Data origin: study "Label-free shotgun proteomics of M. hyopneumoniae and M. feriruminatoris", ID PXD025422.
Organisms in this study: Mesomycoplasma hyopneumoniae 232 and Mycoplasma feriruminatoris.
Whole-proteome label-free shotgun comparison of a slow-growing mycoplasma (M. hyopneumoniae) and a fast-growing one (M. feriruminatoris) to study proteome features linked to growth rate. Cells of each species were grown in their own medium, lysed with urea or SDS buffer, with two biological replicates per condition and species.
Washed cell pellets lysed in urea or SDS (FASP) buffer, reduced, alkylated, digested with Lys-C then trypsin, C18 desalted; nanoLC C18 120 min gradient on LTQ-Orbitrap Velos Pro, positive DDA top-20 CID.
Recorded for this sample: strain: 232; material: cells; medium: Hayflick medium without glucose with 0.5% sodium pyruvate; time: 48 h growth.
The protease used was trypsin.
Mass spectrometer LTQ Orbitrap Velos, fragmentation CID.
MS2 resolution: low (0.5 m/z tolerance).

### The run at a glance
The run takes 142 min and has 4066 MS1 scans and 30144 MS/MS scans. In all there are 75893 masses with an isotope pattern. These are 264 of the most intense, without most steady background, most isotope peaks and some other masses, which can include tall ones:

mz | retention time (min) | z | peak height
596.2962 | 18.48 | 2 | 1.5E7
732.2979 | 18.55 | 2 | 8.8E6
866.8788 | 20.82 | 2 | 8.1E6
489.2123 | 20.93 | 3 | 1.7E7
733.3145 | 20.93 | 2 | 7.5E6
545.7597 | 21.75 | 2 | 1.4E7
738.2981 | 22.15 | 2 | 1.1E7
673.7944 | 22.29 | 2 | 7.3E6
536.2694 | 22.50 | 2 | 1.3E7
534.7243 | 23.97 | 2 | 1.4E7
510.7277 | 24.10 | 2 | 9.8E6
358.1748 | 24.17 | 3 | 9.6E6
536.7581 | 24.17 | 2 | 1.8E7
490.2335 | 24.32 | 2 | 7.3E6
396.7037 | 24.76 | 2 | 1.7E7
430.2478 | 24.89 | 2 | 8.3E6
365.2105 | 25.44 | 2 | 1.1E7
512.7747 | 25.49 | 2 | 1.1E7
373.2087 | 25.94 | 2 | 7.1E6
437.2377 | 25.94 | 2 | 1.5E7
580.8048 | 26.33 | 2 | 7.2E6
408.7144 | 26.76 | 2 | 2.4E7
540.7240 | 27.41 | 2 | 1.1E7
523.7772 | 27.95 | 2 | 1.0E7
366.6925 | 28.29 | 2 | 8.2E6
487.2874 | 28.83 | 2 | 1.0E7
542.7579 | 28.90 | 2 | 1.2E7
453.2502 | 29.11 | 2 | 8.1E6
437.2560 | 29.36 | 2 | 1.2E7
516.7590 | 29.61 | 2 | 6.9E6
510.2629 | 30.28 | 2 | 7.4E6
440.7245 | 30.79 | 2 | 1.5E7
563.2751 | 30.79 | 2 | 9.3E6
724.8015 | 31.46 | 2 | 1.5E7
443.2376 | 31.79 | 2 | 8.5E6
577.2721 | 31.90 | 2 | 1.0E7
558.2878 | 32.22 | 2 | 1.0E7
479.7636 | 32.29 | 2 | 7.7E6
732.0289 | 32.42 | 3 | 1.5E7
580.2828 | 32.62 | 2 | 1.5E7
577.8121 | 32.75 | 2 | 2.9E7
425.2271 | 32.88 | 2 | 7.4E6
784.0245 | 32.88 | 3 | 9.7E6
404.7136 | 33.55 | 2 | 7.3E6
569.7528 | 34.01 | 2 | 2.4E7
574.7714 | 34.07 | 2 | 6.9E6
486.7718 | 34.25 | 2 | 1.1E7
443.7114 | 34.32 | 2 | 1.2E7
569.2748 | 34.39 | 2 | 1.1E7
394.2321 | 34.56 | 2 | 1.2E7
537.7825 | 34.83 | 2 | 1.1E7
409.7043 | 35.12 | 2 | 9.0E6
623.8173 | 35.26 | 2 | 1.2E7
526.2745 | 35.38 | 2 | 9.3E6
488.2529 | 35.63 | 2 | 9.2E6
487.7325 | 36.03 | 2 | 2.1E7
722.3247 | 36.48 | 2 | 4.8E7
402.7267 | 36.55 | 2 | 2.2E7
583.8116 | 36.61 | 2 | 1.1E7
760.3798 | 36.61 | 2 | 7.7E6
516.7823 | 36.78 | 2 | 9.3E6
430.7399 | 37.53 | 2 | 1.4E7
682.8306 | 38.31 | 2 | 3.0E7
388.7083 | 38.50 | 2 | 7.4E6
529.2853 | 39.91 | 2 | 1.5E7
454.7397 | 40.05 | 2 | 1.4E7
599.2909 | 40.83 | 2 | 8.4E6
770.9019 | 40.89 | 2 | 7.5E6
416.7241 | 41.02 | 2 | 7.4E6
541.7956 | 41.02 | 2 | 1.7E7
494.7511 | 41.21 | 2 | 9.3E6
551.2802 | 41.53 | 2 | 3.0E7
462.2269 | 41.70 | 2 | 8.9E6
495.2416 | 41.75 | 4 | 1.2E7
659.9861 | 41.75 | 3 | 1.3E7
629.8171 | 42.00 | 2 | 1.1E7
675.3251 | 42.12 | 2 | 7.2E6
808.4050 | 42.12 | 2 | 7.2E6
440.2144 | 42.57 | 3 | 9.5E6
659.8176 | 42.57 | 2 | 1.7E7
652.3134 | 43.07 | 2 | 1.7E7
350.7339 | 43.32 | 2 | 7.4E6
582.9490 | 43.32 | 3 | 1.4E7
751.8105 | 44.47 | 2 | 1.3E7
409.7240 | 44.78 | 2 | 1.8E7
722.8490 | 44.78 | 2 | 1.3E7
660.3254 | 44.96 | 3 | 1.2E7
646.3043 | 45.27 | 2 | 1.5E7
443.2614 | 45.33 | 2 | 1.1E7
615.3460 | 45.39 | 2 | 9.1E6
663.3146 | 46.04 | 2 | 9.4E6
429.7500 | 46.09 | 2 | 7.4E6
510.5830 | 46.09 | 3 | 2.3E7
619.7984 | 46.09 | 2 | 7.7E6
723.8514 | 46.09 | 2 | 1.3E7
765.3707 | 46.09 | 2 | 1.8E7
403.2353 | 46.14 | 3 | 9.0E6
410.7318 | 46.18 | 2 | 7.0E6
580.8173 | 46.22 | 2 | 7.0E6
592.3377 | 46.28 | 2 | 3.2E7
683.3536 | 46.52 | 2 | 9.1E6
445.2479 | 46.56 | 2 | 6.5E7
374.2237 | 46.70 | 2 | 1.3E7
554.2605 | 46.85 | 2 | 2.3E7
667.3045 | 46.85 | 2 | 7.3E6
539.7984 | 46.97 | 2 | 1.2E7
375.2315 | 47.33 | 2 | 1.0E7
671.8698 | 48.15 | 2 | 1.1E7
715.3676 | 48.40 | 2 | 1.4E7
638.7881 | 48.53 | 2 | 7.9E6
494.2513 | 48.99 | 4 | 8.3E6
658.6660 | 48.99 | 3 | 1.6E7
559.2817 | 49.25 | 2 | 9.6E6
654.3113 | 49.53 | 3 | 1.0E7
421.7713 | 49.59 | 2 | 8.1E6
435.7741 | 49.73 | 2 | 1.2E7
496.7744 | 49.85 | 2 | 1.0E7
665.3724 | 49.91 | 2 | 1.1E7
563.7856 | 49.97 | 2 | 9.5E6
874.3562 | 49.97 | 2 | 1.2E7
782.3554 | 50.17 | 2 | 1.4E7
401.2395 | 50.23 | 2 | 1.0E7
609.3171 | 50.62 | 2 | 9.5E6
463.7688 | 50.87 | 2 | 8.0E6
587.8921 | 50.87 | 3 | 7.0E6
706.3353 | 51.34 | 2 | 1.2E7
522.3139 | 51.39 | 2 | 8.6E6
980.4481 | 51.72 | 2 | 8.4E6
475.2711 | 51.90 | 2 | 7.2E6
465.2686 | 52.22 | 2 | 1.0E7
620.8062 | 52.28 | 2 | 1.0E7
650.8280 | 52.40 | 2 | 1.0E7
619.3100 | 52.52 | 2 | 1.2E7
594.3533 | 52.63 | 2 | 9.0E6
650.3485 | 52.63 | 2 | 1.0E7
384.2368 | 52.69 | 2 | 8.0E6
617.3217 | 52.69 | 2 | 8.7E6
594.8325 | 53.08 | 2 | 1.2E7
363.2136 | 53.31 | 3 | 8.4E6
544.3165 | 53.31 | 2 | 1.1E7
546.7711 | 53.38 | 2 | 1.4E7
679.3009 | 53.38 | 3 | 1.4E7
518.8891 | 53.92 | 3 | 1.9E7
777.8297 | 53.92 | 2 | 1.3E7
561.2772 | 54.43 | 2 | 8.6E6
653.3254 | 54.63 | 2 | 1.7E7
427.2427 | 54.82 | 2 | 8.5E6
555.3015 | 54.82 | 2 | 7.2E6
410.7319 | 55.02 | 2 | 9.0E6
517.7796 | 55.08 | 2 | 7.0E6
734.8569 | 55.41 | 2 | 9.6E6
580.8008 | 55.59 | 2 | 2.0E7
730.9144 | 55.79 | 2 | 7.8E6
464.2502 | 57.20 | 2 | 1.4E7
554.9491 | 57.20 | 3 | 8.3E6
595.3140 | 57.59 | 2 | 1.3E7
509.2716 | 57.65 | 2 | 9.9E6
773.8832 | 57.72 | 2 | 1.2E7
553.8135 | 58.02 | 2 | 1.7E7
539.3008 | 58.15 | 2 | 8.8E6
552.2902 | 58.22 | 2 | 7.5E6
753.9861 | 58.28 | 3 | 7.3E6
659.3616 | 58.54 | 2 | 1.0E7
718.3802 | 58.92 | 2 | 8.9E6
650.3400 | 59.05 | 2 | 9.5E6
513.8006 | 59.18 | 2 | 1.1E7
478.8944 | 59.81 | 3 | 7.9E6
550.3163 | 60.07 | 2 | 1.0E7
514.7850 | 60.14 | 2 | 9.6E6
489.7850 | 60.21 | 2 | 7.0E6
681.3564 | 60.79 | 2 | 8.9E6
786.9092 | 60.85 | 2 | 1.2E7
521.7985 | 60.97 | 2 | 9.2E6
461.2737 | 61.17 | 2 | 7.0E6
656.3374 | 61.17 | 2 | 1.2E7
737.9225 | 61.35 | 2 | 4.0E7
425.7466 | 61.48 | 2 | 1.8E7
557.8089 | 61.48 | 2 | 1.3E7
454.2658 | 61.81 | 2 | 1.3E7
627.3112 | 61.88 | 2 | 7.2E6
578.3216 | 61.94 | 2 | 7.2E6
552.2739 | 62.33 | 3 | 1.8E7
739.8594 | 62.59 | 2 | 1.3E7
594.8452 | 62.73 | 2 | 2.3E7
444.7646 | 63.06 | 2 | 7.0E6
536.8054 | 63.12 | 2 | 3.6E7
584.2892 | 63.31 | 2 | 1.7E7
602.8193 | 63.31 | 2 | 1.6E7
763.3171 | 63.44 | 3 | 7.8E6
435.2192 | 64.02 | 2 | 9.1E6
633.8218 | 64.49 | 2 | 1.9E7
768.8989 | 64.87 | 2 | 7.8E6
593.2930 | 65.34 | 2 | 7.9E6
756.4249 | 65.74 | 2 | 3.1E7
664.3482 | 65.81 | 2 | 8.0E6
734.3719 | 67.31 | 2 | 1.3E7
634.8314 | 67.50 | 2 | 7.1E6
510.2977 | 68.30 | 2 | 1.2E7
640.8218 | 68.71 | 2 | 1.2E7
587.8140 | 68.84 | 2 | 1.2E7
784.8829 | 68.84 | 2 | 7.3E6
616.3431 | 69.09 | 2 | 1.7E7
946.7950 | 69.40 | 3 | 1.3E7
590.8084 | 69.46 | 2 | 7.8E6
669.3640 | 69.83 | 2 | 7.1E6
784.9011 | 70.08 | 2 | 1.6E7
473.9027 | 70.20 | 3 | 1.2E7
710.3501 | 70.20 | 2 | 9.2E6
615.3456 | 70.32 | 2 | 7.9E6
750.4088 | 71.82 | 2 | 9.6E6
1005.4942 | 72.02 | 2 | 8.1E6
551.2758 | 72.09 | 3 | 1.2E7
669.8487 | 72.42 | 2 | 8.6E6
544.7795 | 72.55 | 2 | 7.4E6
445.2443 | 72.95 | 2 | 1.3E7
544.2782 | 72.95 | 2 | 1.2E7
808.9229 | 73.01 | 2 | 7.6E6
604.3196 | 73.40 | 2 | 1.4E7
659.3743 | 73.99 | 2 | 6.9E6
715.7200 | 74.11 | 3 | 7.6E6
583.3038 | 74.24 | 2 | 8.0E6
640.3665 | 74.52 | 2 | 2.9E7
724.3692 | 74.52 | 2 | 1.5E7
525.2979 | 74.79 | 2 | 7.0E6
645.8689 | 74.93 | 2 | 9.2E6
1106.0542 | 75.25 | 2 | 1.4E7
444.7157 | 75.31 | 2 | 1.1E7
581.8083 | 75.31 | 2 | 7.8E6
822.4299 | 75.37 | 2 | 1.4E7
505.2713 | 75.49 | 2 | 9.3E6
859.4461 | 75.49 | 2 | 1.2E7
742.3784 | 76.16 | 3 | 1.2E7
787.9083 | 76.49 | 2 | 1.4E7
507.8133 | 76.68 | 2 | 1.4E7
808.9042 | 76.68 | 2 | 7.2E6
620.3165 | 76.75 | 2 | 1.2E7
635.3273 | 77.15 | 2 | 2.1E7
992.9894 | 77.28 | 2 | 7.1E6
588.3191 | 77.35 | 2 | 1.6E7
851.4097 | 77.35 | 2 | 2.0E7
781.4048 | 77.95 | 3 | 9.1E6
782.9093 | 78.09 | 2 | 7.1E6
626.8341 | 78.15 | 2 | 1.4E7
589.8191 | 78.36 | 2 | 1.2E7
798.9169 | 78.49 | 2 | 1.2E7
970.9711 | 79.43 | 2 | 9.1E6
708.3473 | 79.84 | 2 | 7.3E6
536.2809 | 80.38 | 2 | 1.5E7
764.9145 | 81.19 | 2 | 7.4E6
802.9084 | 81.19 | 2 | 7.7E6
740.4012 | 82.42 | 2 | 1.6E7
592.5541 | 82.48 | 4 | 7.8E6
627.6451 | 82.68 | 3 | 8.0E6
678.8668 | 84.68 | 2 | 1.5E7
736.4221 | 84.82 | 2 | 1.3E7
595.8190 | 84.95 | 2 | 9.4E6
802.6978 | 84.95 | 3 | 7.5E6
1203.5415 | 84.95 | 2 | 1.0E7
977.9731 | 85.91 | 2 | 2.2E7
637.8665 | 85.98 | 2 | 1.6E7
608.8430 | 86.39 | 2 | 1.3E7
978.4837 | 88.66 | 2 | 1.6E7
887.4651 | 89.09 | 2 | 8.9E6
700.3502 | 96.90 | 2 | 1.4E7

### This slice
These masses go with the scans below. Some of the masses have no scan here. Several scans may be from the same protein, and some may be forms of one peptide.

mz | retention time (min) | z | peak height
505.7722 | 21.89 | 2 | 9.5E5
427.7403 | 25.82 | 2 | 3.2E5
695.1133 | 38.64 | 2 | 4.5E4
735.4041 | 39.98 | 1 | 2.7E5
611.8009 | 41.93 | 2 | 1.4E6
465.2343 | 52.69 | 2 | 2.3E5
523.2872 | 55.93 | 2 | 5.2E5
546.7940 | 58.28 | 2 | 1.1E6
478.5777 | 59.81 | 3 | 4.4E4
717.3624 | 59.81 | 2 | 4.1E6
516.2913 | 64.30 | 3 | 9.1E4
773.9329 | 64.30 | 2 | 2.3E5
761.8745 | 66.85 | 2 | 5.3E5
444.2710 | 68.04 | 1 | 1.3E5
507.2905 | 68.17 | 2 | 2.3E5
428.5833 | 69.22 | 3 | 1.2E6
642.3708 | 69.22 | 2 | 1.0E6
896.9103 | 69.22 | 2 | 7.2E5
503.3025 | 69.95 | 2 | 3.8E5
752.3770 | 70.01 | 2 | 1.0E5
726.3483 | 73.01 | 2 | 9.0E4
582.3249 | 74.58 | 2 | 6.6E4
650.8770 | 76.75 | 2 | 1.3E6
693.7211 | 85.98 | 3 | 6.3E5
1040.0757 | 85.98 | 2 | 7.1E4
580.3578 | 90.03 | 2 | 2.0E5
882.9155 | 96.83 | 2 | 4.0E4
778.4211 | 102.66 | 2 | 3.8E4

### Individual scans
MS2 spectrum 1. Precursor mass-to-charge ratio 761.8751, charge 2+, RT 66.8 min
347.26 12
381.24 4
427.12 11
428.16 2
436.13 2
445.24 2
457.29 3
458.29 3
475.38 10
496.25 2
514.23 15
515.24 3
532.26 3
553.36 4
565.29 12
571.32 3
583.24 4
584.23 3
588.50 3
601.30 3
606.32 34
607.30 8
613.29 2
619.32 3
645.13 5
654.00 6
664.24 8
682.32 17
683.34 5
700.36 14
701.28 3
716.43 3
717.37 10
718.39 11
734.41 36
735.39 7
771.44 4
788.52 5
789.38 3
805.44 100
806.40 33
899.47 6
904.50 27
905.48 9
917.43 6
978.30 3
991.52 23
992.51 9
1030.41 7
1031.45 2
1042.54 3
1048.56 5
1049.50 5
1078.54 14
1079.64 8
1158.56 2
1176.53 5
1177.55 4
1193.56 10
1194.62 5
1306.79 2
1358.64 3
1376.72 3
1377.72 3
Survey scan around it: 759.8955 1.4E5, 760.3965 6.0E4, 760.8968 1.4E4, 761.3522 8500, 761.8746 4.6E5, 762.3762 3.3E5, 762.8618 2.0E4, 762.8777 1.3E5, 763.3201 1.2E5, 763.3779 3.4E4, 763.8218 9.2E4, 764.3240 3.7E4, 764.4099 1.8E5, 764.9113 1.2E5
Call: ESLDSSVAQMQSLK - 0.99
Source protein: Lipoprotein (mhp378, Q600S6, Mesomycoplasma hyopneumoniae)
Annotated peaks:
347.26  y3 +SLK
475.38  y4 +Q
606.32  y5 +M
734.41  y6 +Q
805.44  y7 +A
904.50  y8 +V
991.52  y9 +S
496.25  y9²⁺
1078.54  y10 +S
1193.56  y11 +D
1306.79  y12 +L
654.00  y12²⁺
445.24  b4
532.26  b5 +S
619.32  b6 +S
718.39  b7 +V
789.38  b8 +A
917.43  b9 +Q
1048.56  b10 +M
457.29  y4-H2O
458.29  y4-NH3
716.43  y6-H2O
717.37  y6-NH3
427.12  b4-H2O
514.23  b5-H2O
601.30  b6-H2O
700.36  b7-H2O
771.44  b8-H2O
899.47  b9-H2O
1030.41  b10-H2O
1158.56  b11-H2O
1358.64  b13-H2O
607.30  y5 13C
701.28  b7-H2O 13C
735.39  y6 13C
806.40  y7 13C
905.48  y8 13C
992.51  y9 13C
1079.64  y10 13C
1194.62  y11 13C

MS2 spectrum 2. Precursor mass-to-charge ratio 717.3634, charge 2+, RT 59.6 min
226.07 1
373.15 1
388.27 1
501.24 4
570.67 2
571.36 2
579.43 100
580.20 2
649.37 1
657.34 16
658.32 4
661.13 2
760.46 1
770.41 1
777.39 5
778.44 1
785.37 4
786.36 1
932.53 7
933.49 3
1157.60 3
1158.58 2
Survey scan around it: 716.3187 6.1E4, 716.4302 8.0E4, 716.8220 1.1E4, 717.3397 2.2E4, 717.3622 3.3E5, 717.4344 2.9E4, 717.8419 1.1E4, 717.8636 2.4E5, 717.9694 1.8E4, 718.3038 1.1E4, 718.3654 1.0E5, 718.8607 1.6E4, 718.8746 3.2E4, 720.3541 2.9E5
Call: LYPQFQPGDNVR - 0.99
Source protein: Large ribosomal subunit protein bL19 (rplS, Q601V5, Mesomycoplasma hyopneumoniae)
Annotated peaks:
388.27  y3 +NVR
657.34  y6 +PGD
785.37  y7 +Q
932.53  y8 +F
1157.60  y10 +PQ
579.43  y10²⁺
661.13  y11²⁺ +Y
649.37  b5
777.39  b6 +Q
658.32  y6 13C
778.44  b6 13C
786.36  y7 13C
933.49  y8 13C
1158.58  y10 13C

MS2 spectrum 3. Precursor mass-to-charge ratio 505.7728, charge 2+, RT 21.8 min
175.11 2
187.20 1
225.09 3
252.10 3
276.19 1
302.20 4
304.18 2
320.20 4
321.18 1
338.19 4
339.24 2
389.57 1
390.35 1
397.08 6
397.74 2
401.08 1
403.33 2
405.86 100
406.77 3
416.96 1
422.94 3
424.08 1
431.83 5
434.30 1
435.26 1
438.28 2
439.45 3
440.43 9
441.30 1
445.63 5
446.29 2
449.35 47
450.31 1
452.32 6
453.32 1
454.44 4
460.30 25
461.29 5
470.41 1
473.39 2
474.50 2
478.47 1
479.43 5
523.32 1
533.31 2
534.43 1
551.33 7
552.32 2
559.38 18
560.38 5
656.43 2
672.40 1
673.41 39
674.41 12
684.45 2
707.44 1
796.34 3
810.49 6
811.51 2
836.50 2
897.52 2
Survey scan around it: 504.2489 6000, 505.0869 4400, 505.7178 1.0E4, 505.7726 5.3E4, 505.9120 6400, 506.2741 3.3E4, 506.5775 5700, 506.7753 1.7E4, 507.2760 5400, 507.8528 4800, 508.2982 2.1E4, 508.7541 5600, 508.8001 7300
Call: ISHNVGVER - 0.99
Source protein: Large ribosomal subunit protein bL19 (rplS, Q601V5, Mesomycoplasma hyopneumoniae)
Annotated peaks:
175.11  y1 +R
304.18  y2 +E
460.30  y4 +GV
559.38  y5 +V
673.41  y6 +N
810.49  y7 +H
405.86  y7²⁺
897.52  y8 +S
449.35  y8²⁺
338.19  b3 +ISH
452.32  b4 +N
551.33  b5 +V
656.43  y6-NH3
440.43  y8-H2O²⁺
320.20  b3-H2O
453.32  b4 13C
461.29  y4 13C
552.32  b5 13C
560.38  y5 13C
674.41  y6 13C
811.51  y7 13C

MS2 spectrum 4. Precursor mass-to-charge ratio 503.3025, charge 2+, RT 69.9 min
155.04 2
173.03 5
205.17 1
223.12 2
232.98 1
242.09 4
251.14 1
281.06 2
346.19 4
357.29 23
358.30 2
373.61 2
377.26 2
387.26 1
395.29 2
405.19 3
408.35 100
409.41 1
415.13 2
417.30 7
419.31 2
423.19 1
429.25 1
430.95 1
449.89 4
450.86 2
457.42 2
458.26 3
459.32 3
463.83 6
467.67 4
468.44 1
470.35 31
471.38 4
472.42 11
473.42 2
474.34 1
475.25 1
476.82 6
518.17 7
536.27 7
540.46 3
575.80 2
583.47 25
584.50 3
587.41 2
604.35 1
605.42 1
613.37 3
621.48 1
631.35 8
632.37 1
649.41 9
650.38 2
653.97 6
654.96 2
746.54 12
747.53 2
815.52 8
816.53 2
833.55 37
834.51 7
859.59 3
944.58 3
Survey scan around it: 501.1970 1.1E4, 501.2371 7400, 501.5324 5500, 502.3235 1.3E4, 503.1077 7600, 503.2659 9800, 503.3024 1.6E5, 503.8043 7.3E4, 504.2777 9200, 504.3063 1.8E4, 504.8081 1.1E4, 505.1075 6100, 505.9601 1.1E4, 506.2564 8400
Call: ATSYLLPIK - 0.99
Source protein: Lipoprotein (mhp378, Q600S6, Mesomycoplasma hyopneumoniae)
Annotated peaks:
357.29  y3 +PIK
470.35  y4 +L
583.47  y5 +L
746.54  y6 +Y
833.55  y7 +S
417.30  y7²⁺
173.03  b2 +AT
536.27  b5 +SYL
649.41  b6 +L
859.59  b8 +PI
815.52  y7-H2O
408.35  y7-H2O²⁺
242.09  b3-H2O
405.19  b4-H2O
631.35  b6-H2O
358.30  y3 13C
471.38  y4 13C
584.50  y5 13C
632.37  b6-H2O 13C
650.38  b6 13C
747.53  y6 13C
834.51  y7 13C

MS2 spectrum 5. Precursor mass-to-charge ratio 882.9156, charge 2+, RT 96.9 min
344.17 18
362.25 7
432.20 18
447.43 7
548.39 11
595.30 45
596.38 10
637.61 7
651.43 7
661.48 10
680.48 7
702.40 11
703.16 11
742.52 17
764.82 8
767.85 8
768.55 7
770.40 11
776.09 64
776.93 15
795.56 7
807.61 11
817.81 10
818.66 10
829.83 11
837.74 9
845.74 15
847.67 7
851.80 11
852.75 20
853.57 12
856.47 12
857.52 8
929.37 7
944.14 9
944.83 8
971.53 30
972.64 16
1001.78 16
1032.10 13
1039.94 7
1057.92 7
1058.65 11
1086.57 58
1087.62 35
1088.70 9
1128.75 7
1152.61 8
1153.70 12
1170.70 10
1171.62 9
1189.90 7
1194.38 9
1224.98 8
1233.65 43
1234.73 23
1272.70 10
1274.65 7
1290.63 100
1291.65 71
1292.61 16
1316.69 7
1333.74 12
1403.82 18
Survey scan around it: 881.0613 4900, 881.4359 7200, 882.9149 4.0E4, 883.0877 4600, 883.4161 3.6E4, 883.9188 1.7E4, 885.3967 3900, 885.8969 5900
Call: ITFLGFDDNFYGNNK - 0.99
Source protein: Uncharacterized protein (mhp360, Q600U4, Mesomycoplasma hyopneumoniae)
Annotated peaks:
432.20  y4
595.30  y5 +Y
742.52  y6 +F
856.47  y7 +N
971.53  y8 +D
1086.57  y9 +D
1233.65  y10 +F
1290.63  y11 +G
1403.82  y12 +L
702.40  y12²⁺
776.09  y13²⁺ +F
362.25  b3 +ITF
1170.70  b10
1333.74  b11 +Y
661.48  b6-H2O
1152.61  b10-H2O
1153.70  b10-NH3
1316.69  b11-NH3
447.43  a4
651.43  a6
596.38  y5 13C
857.52  y7 13C
972.64  y8 13C
1087.62  y9 13C
1171.62  b10 13C
1234.73  y10 13C
1291.65  y11 13C

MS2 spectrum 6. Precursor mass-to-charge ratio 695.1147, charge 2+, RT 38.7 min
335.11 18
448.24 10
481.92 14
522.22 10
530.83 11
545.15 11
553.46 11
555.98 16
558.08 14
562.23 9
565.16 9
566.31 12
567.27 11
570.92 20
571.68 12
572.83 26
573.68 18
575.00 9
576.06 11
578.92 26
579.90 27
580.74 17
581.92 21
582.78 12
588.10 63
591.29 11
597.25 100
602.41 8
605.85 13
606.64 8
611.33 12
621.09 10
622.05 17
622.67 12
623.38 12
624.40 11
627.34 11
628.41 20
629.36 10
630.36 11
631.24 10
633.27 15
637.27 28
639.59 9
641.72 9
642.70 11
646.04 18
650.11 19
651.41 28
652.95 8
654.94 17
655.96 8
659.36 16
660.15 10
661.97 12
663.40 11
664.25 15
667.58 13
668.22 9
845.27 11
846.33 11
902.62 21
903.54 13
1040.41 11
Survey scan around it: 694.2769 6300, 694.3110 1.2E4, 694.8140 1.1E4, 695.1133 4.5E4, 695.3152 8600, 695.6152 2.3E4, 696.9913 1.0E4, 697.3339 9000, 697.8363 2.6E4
Call: unidentified

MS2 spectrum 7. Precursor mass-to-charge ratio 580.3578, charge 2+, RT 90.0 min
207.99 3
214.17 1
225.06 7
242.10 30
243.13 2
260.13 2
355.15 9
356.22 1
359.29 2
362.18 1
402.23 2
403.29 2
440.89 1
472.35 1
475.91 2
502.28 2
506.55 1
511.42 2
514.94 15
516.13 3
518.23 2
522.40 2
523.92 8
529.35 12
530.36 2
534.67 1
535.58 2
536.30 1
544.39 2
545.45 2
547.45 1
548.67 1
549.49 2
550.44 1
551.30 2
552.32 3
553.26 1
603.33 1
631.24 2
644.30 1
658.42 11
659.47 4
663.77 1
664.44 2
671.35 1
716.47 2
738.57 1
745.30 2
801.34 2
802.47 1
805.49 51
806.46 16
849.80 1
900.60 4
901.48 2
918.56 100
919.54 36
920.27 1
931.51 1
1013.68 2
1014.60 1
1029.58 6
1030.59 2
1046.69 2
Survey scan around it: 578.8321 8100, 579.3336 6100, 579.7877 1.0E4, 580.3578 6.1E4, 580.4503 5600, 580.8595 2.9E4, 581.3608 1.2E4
Call: IQIFEGLVIK - 0.99
Source protein: Large ribosomal subunit protein bL19 (rplS, Q601V5, Mesomycoplasma hyopneumoniae)
Annotated peaks:
359.29  y3 +VIK
529.35  y5 +GL
658.42  y6 +E
805.49  y7 +F
918.56  y8 +I
1046.69  y9 +Q
523.92  y9²⁺
242.10  b2 +IQ
355.15  b3 +I
631.24  b5 +FE
801.34  b7 +GL
1013.68  b9 +VI
1029.58  y9-NH3
514.94  y9-H2O²⁺
225.06  b2-NH3
356.22  b3 13C
530.36  y5 13C
659.47  y6 13C
802.47  b7 13C
806.46  y7 13C
919.54  y8 13C
1014.60  b9 13C
1030.59  y9-NH3 13C

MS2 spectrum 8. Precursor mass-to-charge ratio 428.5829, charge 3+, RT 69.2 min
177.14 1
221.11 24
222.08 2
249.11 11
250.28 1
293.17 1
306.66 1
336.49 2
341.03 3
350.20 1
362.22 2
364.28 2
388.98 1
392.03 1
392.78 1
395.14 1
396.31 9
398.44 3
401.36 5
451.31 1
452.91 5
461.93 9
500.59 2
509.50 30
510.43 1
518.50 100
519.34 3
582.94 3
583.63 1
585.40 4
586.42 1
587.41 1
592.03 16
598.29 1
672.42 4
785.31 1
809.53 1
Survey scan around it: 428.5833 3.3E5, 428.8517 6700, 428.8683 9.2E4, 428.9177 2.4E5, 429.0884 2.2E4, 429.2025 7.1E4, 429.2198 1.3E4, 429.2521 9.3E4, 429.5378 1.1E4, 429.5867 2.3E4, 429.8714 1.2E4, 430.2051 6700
Call: TFLLHSPLVEK - 0.99
Source protein: Large ribosomal subunit protein bL19 (rplS, Q601V5, Mesomycoplasma hyopneumoniae)
Annotated peaks:
585.40  y5
672.42  y6 +S
461.93  y8²⁺ +LH
518.50  y9²⁺ +L
592.03  y10²⁺ +F
249.11  b2 +TF
396.31  y7-H2O²⁺
452.91  y8-H2O²⁺
509.50  y9-H2O²⁺
582.94  y10-H2O²⁺
221.11  a2
586.42  y5 13C

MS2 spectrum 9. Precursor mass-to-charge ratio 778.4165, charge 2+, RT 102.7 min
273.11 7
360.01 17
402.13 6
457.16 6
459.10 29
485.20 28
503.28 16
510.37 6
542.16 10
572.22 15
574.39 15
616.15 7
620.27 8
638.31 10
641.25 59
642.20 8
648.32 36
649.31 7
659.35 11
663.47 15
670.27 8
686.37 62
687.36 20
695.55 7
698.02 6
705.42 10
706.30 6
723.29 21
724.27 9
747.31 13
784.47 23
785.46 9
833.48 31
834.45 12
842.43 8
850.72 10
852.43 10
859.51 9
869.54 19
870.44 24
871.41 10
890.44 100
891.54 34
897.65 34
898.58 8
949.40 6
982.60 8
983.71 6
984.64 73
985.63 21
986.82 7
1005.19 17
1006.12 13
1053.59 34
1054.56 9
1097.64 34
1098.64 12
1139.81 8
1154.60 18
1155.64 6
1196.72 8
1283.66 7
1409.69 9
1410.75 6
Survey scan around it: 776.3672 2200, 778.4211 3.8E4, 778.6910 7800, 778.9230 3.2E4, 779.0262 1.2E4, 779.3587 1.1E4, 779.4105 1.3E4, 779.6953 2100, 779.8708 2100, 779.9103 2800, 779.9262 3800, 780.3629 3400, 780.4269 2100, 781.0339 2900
Call: DDEVISLPIWLQK - 0.90
Source protein: Uncharacterized protein (mhp178, Q601M4, Mesomycoplasma hyopneumoniae)
Annotated peaks:
574.39  y4
784.47  y6 +PI
897.65  y7 +L
984.64  y8 +S
1097.64  y9 +I
1196.72  y10 +V
663.47  y11²⁺ +E
360.01  b3 +DDE
459.10  b4 +V
572.22  b5 +I
659.35  b6 +S
869.54  b8 +LP
982.60  b9 +I
1409.69  b12 +WLQ
670.27  y5-NH3
641.25  b6-H2O
642.20  b6-H2O 13C
785.46  y6 13C
898.58  y7 13C
983.71  b9 13C
985.63  y8 13C
1098.64  y9 13C
1410.75  b12 13C

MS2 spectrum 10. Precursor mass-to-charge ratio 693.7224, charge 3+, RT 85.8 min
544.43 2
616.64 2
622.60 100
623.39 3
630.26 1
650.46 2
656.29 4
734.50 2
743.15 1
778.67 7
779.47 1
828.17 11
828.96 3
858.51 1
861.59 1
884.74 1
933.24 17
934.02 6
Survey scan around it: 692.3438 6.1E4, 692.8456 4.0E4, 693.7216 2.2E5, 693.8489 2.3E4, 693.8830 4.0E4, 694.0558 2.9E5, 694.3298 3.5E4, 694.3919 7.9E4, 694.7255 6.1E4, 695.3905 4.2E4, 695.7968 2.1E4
Call: ITPIVAQGPDLIFIHSTEK - 0.90
Source protein: Lipoprotein (mhp378, Q600S6, Mesomycoplasma hyopneumoniae)
Annotated peaks:
778.67  y14²⁺
828.17  y15²⁺ +V
933.24  y17²⁺ +PI
622.60  y17³⁺
656.29  y18³⁺ +T

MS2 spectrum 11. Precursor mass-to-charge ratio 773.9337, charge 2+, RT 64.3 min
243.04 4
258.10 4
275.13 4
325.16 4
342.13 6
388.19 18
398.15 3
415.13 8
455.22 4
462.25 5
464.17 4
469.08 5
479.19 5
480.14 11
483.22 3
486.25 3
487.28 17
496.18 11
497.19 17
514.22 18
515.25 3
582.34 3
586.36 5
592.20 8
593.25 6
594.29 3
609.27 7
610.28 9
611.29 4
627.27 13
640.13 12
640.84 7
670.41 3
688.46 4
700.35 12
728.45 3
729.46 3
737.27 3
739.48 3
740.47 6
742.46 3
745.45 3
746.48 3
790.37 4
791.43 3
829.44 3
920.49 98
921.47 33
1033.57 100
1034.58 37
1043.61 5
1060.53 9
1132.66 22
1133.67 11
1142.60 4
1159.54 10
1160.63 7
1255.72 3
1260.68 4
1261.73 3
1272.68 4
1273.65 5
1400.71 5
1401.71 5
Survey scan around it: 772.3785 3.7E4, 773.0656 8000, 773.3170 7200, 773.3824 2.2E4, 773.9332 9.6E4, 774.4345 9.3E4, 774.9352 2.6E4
Call: TANQVIYGNVVLQK - 0.99
Source protein: 30 kDa GTP-binding protein lepA (CIB43_00266, A0A223M9M4, Mesomycoplasma hyopneumoniae)
Annotated peaks:
275.13  y2 +QK
388.19  y3 +L
487.28  y4 +V
586.36  y5 +V
700.35  y6 +N
920.49  y8 +YG
1033.57  y9 +I
1132.66  y10 +V
1260.68  y11 +Q
415.13  b4
514.22  b5 +V
627.27  b6 +I
790.37  b7 +Y
1060.53  b10 +GNV
1159.54  b11 +V
1272.68  b12 +L
1400.71  b13 +Q
258.10  y2-NH3
740.47  y7-NH3
398.15  b4-NH3
496.18  b5-H2O
497.19  b5-NH3
609.27  b6-H2O
610.28  b6-NH3
829.44  b8-H2O
1043.61  b10-NH3
1142.60  b11-NH3
1255.72  b12-NH3
486.25  a5
515.25  b5 13C
611.29  b6-NH3 13C
921.47  y8 13C
1034.58  y9 13C
1133.67  y10 13C
1160.63  b11 13C
1261.73  y11 13C
1401.71  b13 13C

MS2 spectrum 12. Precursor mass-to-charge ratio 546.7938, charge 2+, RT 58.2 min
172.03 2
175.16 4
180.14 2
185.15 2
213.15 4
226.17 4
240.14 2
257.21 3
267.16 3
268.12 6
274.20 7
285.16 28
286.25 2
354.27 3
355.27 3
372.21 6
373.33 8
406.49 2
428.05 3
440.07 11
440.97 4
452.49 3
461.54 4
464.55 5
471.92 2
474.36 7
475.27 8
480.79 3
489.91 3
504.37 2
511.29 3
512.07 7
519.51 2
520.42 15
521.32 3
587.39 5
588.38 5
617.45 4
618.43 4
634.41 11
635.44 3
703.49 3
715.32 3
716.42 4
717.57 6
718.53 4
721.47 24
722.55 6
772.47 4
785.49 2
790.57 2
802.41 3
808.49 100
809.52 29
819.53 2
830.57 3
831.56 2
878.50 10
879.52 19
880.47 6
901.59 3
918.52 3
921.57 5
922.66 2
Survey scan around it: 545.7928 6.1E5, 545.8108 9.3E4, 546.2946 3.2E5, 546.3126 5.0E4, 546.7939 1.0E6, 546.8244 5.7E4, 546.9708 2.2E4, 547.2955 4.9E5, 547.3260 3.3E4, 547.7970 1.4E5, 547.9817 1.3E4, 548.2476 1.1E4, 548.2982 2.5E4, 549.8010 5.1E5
Call: NGLSSNFVVR - 0.99
Source protein: Large ribosomal subunit protein bL19 (rplS, Q601V5, Mesomycoplasma hyopneumoniae)
Annotated peaks:
175.16  y1 +R
274.20  y2 +V
373.33  y3 +V
520.42  y4 +F
634.41  y5 +N
721.47  y6 +S
808.49  y7 +S
921.57  y8 +L
172.03  b2 +NG
285.16  b3 +L
372.21  b4 +S
819.53  b8
918.52  b9 +V
617.45  y5-NH3
267.16  b3-H2O
268.12  b3-NH3
354.27  b4-H2O
802.41  b8-NH3
901.59  b9-NH3
521.32  y4 13C
635.44  y5 13C
722.55  y6 13C
809.52  y7 13C
922.66  y8 13C

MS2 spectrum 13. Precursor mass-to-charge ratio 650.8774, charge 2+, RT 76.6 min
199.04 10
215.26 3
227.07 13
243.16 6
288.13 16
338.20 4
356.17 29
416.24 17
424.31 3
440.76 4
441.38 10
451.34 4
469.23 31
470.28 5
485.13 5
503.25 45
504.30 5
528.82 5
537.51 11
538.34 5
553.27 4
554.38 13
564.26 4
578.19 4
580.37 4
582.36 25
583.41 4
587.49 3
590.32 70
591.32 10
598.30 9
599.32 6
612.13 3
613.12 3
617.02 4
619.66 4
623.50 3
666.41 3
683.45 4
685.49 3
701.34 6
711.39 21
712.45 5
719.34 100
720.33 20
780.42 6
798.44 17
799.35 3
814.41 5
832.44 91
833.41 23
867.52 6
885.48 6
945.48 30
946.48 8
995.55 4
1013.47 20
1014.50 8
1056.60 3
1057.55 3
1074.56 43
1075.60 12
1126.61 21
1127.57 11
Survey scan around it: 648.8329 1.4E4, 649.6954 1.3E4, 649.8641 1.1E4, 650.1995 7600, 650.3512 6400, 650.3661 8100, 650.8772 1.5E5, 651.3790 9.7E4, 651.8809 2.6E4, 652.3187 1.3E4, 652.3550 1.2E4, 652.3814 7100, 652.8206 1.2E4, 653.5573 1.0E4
Call: LIEILESSQIR - 0.99
Source protein: Large ribosomal subunit protein bL19 (rplS, Q601V5, Mesomycoplasma hyopneumoniae)
Annotated peaks:
288.13  y2 +IR
416.24  y3 +Q
503.25  y4 +S
590.32  y5 +S
719.34  y6 +E
832.44  y7 +L
945.48  y8 +I
1074.56  y9 +E
227.07  b2 +LI
356.17  b3 +E
469.23  b4 +I
582.36  b5 +L
711.39  b6 +E
798.44  b7 +S
885.48  b8 +S
1013.47  b9 +Q
1126.61  b10 +I
701.34  y6-H2O
814.41  y7-H2O
1056.60  y9-H2O
1057.55  y9-NH3
338.20  b3-H2O
451.34  b4-H2O
564.26  b5-H2O
780.42  b7-H2O
867.52  b8-H2O
995.55  b9-H2O
199.04  a2
441.38  a4
554.38  a5
683.45  a6
470.28  b4 13C
504.30  y4 13C
583.41  b5 13C
591.32  y5 13C
712.45  b6 13C
720.33  y6 13C
799.35  b7 13C
833.41  y7 13C
946.48  y8 13C
1014.50  b9 13C
1075.60  y9 13C
1127.57  b10 13C

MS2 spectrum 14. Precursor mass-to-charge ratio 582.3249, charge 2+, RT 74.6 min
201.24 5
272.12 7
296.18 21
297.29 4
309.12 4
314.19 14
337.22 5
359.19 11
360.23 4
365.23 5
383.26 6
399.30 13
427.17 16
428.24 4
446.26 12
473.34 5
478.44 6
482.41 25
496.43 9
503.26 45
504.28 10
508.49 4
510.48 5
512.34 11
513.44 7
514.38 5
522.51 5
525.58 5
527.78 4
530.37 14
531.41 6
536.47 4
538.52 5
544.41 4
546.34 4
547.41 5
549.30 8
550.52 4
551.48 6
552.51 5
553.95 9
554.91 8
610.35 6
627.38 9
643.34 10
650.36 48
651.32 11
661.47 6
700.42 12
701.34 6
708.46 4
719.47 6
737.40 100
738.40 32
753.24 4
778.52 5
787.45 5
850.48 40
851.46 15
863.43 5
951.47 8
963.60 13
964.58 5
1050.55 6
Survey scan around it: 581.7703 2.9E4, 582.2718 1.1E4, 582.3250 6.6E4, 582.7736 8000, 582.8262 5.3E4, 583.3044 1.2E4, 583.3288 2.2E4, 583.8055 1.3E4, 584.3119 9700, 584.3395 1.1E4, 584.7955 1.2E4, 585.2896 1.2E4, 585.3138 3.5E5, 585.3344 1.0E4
Call: ISIISFGSSPR - 0.99
Source protein: Ribosomal RNA large subunit methyltransferase H (rlmH, Q602E6, Mesomycoplasma hyopneumoniae)
Annotated peaks:
272.12  y2 +PR
359.19  y3 +S
446.26  y4 +S
503.26  y5 +G
650.36  y6 +F
737.40  y7 +S
850.48  y8 +I
963.60  y9 +I
482.41  y9²⁺
1050.55  y10 +S
201.24  b2 +IS
314.19  b3 +I
427.17  b4 +I
514.38  b5 +S
661.47  b6 +F
719.47  y7-H2O
296.18  b3-H2O
496.43  b5-H2O
643.34  b6-H2O
700.42  b7-H2O
787.45  b8-H2O
399.30  a4
504.28  y5 13C
651.32  y6 13C
701.34  b7-H2O 13C
738.40  y7 13C
851.46  y8 13C
964.58  y9 13C

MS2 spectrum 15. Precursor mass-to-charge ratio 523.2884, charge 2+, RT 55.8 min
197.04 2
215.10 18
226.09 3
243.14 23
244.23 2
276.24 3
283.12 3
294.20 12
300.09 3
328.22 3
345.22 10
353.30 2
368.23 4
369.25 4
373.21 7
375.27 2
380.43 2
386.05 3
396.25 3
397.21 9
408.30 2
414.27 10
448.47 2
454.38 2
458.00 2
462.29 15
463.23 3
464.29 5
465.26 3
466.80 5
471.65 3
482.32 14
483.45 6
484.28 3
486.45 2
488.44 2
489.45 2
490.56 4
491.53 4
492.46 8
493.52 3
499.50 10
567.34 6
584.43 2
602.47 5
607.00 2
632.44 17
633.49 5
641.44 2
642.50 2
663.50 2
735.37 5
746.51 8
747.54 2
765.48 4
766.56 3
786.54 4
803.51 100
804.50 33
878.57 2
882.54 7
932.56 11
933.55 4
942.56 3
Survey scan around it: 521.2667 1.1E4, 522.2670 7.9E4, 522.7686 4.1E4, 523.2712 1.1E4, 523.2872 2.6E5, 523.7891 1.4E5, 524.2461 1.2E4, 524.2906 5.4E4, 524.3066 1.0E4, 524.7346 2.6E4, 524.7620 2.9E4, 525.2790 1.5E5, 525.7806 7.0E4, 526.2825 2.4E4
Call: LEGNLGPAFK - 0.98
Source protein: Lipoprotein (mhp378, Q600S6, Mesomycoplasma hyopneumoniae)
Annotated peaks:
294.20  y2 +FK
462.29  y4 +PA
632.44  y6 +LG
746.51  y7 +N
803.51  y8 +G
932.56  y9 +E
243.14  b2 +LE
414.27  b4 +GN
584.43  b6 +LG
276.24  y2-H2O
786.54  y8-NH3
396.25  b4-H2O
397.21  b4-NH3
567.34  b6-NH3
663.50  b7-H2O
735.37  b8-NH3
882.54  b9-NH3
215.10  a2
463.23  y4 13C
633.49  y6 13C
747.54  y7 13C
804.50  y8 13C
933.55  y9 13C

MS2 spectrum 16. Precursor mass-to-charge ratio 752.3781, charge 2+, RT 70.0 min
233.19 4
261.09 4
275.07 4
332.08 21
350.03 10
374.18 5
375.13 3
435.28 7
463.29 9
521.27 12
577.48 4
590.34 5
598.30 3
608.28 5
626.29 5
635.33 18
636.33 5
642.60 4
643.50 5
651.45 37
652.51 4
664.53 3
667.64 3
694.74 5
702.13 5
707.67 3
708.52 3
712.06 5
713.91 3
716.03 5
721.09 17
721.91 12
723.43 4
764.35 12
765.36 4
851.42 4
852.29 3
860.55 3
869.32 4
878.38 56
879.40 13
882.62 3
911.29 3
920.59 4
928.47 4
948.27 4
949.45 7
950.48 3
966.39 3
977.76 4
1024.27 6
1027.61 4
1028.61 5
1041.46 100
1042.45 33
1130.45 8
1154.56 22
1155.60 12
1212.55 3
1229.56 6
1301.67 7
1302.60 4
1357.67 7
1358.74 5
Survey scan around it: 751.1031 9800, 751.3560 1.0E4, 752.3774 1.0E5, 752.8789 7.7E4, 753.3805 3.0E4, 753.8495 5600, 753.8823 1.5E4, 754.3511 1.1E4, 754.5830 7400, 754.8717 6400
Call: TTFIYNENFVQK - 0.99
Source protein: Uncharacterized protein (mhp360, Q600U4, Mesomycoplasma hyopneumoniae)
Annotated peaks:
275.07  y2 +QK
374.18  y3 +V
521.27  y4 +F
635.33  y5 +N
764.35  y6 +E
878.38  y7 +N
1041.46  y8 +Y
1154.56  y9 +I
1301.67  y10 +F
651.45  y10²⁺
350.03  b3 +TTF
463.29  b4 +I
626.29  b5 +Y
869.32  b7 +NE
1130.45  b9 +NF
1229.56  b10 +V
1357.67  b11 +Q
332.08  b3-H2O
608.28  b5-H2O
851.42  b7-H2O
966.39  b8-NH3
1212.55  b10-NH3
435.28  a4
598.30  a5
636.33  y5 13C
765.36  y6 13C
879.40  y7 13C
1042.45  y8 13C
1155.60  y9 13C
1302.60  y10 13C
1358.74  b11 13C

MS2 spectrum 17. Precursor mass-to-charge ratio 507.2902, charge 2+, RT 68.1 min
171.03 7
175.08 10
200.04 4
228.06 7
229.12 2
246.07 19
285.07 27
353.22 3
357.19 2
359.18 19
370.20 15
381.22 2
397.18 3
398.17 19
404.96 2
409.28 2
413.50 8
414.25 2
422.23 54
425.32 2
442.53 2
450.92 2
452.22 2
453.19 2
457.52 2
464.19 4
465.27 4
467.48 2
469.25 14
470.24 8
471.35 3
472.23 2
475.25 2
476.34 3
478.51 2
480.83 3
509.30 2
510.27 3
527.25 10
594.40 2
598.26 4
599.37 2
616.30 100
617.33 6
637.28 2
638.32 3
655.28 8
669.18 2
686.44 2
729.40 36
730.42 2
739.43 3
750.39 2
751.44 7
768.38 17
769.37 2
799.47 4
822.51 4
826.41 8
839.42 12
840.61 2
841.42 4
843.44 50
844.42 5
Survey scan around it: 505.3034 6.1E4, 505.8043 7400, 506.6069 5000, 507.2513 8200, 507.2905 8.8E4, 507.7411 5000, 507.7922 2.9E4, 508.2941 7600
Call: GINLEQLAR - 0.99
Source protein: DUF4231 domain-containing protein (mhp086, Q601W5, Mesomycoplasma hyopneumoniae)
Annotated peaks:
175.08  y1 +R
246.07  y2 +A
359.18  y3 +L
616.30  y5 +EQ
729.40  y6 +L
843.44  y7 +N
422.23  y7²⁺
171.03  b2 +GI
285.07  b3 +N
398.17  b4 +L
527.25  b5 +E
655.28  b6 +Q
768.38  b7 +L
839.42  b8 +A
228.06  y2-H2O
469.25  y4-H2O
598.26  y5-H2O
826.41  y7-NH3
509.30  b5-H2O
510.27  b5-NH3
638.32  b6-NH3
750.39  b7-H2O
751.44  b7-NH3
370.20  a4
617.33  y5 13C
730.42  y6 13C
769.37  b7 13C
840.61  b8 13C
844.42  y7 13C

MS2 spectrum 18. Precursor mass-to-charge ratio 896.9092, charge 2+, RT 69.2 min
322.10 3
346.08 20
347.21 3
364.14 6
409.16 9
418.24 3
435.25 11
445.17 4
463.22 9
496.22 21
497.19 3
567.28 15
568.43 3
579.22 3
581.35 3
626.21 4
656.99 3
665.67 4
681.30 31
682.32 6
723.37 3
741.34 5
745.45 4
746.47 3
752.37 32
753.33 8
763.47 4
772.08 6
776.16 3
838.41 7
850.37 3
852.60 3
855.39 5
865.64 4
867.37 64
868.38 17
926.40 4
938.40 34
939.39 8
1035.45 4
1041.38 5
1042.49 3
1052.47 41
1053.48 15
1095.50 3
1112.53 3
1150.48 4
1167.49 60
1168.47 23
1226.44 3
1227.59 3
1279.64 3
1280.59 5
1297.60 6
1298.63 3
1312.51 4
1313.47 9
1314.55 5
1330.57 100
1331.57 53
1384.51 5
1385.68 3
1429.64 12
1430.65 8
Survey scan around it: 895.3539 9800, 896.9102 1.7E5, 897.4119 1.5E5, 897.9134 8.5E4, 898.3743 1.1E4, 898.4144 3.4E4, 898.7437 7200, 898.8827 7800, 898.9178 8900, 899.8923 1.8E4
Call: YSLVYDNADANASSFR - 0.99
Source protein: Lipoprotein (mhp378, Q600S6, Mesomycoplasma hyopneumoniae)
Annotated peaks:
322.10  y2 +FR
409.16  y3 +S
496.22  y4 +S
567.28  y5 +A
681.30  y6 +N
752.37  y7 +A
867.37  y8 +D
938.40  y9 +A
1052.47  y10 +N
1167.49  y11 +D
1330.57  y12 +Y
1429.64  y13 +V
364.14  b3 +YSL
463.22  b4 +V
626.21  b5 +Y
741.34  b6 +D
855.39  b7 +N
926.40  b8 +A
1041.38  b9 +D
1112.53  b10 +A
1226.44  b11 +N
1297.60  b12 +A
1384.51  b13 +S
850.37  y8-NH3
1035.45  y10-NH3
1150.48  y11-NH3
1312.51  y12-H2O
1313.47  y12-NH3
346.08  b3-H2O
445.17  b4-H2O
723.37  b6-H2O
838.41  b7-NH3
1095.50  b10-NH3
1279.64  b12-H2O
1280.59  b12-NH3
435.25  a4
497.19  y4 13C
568.43  y5 13C
682.32  y6 13C
753.33  y7 13C
868.38  y8 13C
939.39  y9 13C
1042.49  b9 13C
1053.48  y10 13C
1168.47  y11 13C
1227.59  b11 13C
1298.63  b12 13C
1314.55  y12-NH3 13C
1331.57  y12 13C
1385.68  b13 13C
1430.65  y13 13C

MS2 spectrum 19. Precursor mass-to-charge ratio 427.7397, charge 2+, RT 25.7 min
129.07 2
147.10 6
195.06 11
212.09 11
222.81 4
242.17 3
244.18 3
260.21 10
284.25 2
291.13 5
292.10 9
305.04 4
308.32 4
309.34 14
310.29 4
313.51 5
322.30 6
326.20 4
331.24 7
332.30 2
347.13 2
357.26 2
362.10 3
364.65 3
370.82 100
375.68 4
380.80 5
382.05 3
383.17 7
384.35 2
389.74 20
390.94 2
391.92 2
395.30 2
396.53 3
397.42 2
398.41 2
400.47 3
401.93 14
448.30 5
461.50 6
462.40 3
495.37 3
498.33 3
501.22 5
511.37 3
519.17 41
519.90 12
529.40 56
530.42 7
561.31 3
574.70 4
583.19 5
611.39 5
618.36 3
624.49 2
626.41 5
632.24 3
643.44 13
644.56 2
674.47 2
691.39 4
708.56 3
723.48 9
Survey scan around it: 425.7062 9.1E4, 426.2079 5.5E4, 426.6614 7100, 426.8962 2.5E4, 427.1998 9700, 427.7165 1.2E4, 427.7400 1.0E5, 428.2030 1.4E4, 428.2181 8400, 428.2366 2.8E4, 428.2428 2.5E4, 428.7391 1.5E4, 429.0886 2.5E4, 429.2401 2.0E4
Call: NPNPTAIK - 0.90
Source protein: DUF4231 domain-containing protein (mhp086, Q601W5, Mesomycoplasma hyopneumoniae)
Annotated peaks:
147.10  y1 +K
260.21  y2 +I
331.24  y3 +A
529.40  y5 +PT
643.44  y6 +N
370.82  y7²⁺ +P
212.09  b2 +NP
326.20  b3 +N
129.07  y1-H2O
242.17  y2-H2O
511.37  y5-H2O
723.48  y7-NH3
195.06  b2-NH3
691.39  b7-NH3
530.42  y5 13C
644.56  y6 13C

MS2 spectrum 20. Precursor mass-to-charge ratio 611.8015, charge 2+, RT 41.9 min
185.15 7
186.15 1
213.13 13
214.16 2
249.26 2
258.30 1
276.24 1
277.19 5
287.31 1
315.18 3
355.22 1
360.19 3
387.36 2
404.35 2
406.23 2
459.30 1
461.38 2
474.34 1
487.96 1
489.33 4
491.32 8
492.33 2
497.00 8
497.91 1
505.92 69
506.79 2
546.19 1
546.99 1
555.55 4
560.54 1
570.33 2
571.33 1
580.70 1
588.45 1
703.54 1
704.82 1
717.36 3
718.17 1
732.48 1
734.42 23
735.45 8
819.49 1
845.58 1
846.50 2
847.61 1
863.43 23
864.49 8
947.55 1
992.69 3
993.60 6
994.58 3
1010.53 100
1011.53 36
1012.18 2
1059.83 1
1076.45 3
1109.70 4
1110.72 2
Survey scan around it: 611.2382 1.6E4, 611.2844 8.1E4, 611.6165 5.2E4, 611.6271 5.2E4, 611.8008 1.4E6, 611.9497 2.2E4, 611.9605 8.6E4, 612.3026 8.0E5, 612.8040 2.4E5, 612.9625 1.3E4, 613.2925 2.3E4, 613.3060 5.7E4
Call: IVFEENSQEK - 0.99
Source protein: Lipoprotein (mhp378, Q600S6, Mesomycoplasma hyopneumoniae)
Annotated peaks:
491.32  y4
734.42  y6 +EN
863.43  y7 +E
1010.53  y8 +F
505.92  y8²⁺
1109.70  y9 +V
555.55  y9²⁺
213.13  b2 +IV
360.19  b3 +F
489.33  b4 +E
1076.45  b9
717.36  y6-NH3
993.60  y8-NH3
185.15  a2
492.33  y4 13C
718.17  y6-NH3 13C
735.45  y6 13C
864.49  y7 13C
994.58  y8-NH3 13C
1011.53  y8 13C
1110.72  y9 13C

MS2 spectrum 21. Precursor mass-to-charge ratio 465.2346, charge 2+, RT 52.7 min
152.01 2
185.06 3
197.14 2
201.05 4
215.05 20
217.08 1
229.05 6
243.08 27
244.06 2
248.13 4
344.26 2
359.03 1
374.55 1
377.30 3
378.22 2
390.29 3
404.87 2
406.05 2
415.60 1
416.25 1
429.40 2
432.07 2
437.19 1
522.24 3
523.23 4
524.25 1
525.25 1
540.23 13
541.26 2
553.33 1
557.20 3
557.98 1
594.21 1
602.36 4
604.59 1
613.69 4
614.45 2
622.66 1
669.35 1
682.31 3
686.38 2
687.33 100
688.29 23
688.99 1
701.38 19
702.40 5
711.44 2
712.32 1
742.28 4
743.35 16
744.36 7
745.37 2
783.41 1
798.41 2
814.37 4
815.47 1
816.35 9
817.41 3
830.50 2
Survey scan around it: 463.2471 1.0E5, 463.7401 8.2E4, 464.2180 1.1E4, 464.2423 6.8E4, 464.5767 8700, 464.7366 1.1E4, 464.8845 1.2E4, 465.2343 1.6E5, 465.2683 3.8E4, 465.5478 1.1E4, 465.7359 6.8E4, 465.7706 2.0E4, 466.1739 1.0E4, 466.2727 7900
Call: LEFYETK - 0.99
Source protein: DUF4231 domain-containing protein (mhp086, Q601W5, Mesomycoplasma hyopneumoniae)
Annotated peaks:
248.13  y2 +TK
377.30  y3 +E
540.23  y4 +Y
687.33  y5 +F
344.26  y5²⁺
816.35  y6 +E
243.08  b2 +LE
390.29  b3 +F
682.31  b5 +YE
522.24  y4-H2O
523.23  y4-NH3
798.41  y6-H2O
215.05  a2
524.25  y4-NH3 13C
541.26  y4 13C
688.29  y5 13C
817.41  y6 13C

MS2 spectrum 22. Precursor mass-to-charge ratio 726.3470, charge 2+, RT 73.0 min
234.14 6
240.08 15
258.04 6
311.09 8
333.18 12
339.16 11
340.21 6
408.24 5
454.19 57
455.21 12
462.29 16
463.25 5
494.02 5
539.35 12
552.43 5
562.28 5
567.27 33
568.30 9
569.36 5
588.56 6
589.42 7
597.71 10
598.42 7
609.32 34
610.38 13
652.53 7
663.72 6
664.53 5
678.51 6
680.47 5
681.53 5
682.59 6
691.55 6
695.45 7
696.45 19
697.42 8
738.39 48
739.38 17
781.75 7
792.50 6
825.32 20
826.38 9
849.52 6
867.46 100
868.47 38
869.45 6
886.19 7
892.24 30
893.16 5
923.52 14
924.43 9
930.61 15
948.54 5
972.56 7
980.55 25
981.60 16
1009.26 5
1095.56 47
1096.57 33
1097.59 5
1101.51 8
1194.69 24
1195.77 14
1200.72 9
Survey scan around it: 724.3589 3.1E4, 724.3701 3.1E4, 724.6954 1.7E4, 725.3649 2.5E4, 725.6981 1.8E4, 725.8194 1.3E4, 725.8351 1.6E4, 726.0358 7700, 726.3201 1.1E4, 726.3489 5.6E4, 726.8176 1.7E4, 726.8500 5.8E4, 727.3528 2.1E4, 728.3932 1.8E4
Call: EQVDLEEFEVSK - 0.99
Source protein: Lipoprotein (mhp444, Q600L1, Mesomycoplasma hyopneumoniae)
Annotated peaks:
234.14  y2 +SK
333.18  y3 +V
462.29  y4 +E
609.32  y5 +F
738.39  y6 +E
867.46  y7 +E
980.55  y8 +L
1095.56  y9 +D
1194.69  y10 +V
597.71  y10²⁺
258.04  b2 +EQ
849.52  y7-H2O
539.35  y9-H2O²⁺
240.08  b2-H2O
339.16  b3-H2O
454.19  b4-H2O
567.27  b5-H2O
696.45  b6-H2O
825.32  b7-H2O
972.56  b8-H2O
1101.51  b9-H2O
463.25  y4 13C
610.38  y5 13C
697.42  b6-H2O 13C
739.38  y6 13C
868.47  y7 13C
981.60  y8 13C
1096.57  y9 13C
1195.77  y10 13C

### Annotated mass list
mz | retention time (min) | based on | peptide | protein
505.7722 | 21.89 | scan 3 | ISHNVGVER | rplS
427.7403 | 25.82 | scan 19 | NPNPTAIK | mhp086
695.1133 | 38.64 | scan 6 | unknown | -
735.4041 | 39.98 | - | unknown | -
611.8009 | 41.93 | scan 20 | IVFEENSQEK | mhp378
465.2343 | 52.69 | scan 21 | LEFYETK | mhp086
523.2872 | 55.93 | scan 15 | LEGNLGPAFK | mhp378
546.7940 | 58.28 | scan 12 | NGLSSNFVVR | rplS
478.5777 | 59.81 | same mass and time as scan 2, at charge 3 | LYPQFQPGDNVR | rplS
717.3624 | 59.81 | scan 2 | LYPQFQPGDNVR | rplS
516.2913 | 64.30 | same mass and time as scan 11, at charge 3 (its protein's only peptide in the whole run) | TANQVIYGNVVLQK | 30 kDa GTP-binding protein lepA (A0A223M9M4) (rests on one peptide)
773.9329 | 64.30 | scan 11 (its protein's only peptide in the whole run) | TANQVIYGNVVLQK | 30 kDa GTP-binding protein lepA (A0A223M9M4) (rests on one peptide)
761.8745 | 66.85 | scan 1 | ESLDSSVAQMQSLK | mhp378
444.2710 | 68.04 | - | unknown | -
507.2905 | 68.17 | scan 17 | GINLEQLAR | mhp086
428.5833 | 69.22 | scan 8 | TFLLHSPLVEK | rplS
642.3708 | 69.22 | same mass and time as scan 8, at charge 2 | TFLLHSPLVEK | rplS
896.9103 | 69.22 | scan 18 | YSLVYDNADANASSFR | mhp378
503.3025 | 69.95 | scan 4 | ATSYLLPIK | mhp378
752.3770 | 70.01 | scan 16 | TTFIYNENFVQK | mhp360
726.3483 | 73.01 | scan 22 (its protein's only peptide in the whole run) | EQVDLEEFEVSK | mhp444 (rests on one peptide)
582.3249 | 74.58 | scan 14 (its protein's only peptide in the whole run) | ISIISFGSSPR | rlmH (rests on one peptide)
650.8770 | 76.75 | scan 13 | LIEILESSQIR | rplS
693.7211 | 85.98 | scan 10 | ITPIVAQGPDLIFIHSTEK | mhp378
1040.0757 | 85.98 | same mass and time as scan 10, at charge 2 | ITPIVAQGPDLIFIHSTEK | mhp378
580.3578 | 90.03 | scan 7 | IQIFEGLVIK | rplS
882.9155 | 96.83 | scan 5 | ITFLGFDDNFYGNNK | mhp360
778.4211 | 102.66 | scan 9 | DDEVISLPIWLQK | mhp178

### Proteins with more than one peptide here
- Scans 1, 4, 10, 15, 18 and 20: 6 peptides of Lipoprotein (mhp378, Q600S6, Mesomycoplasma hyopneumoniae). These scans cover residues 556-574, 591-600, 610-618, 652-681 and 697-706 of its 708 residues.
- Scans 2, 3, 7, 8, 12 and 13: 6 peptides of Large ribosomal subunit protein bL19 (rplS, Q601V5, Mesomycoplasma hyopneumoniae). These scans cover residues 5-27, 40-49, 53-62 and 64-83 of its 121 residues.
- Scans 5 and 16: 2 peptides of Uncharacterized protein (mhp360, Q600U4, Mesomycoplasma hyopneumoniae). These scans cover residues 70-81 and 222-236 of its 263 residues.
- Scans 17, 19 and 21: 3 peptides of DUF4231 domain-containing protein (mhp086, Q601W5, Mesomycoplasma hyopneumoniae). These scans cover residues 53-60, 95-101 and 109-117 of its 126 residues.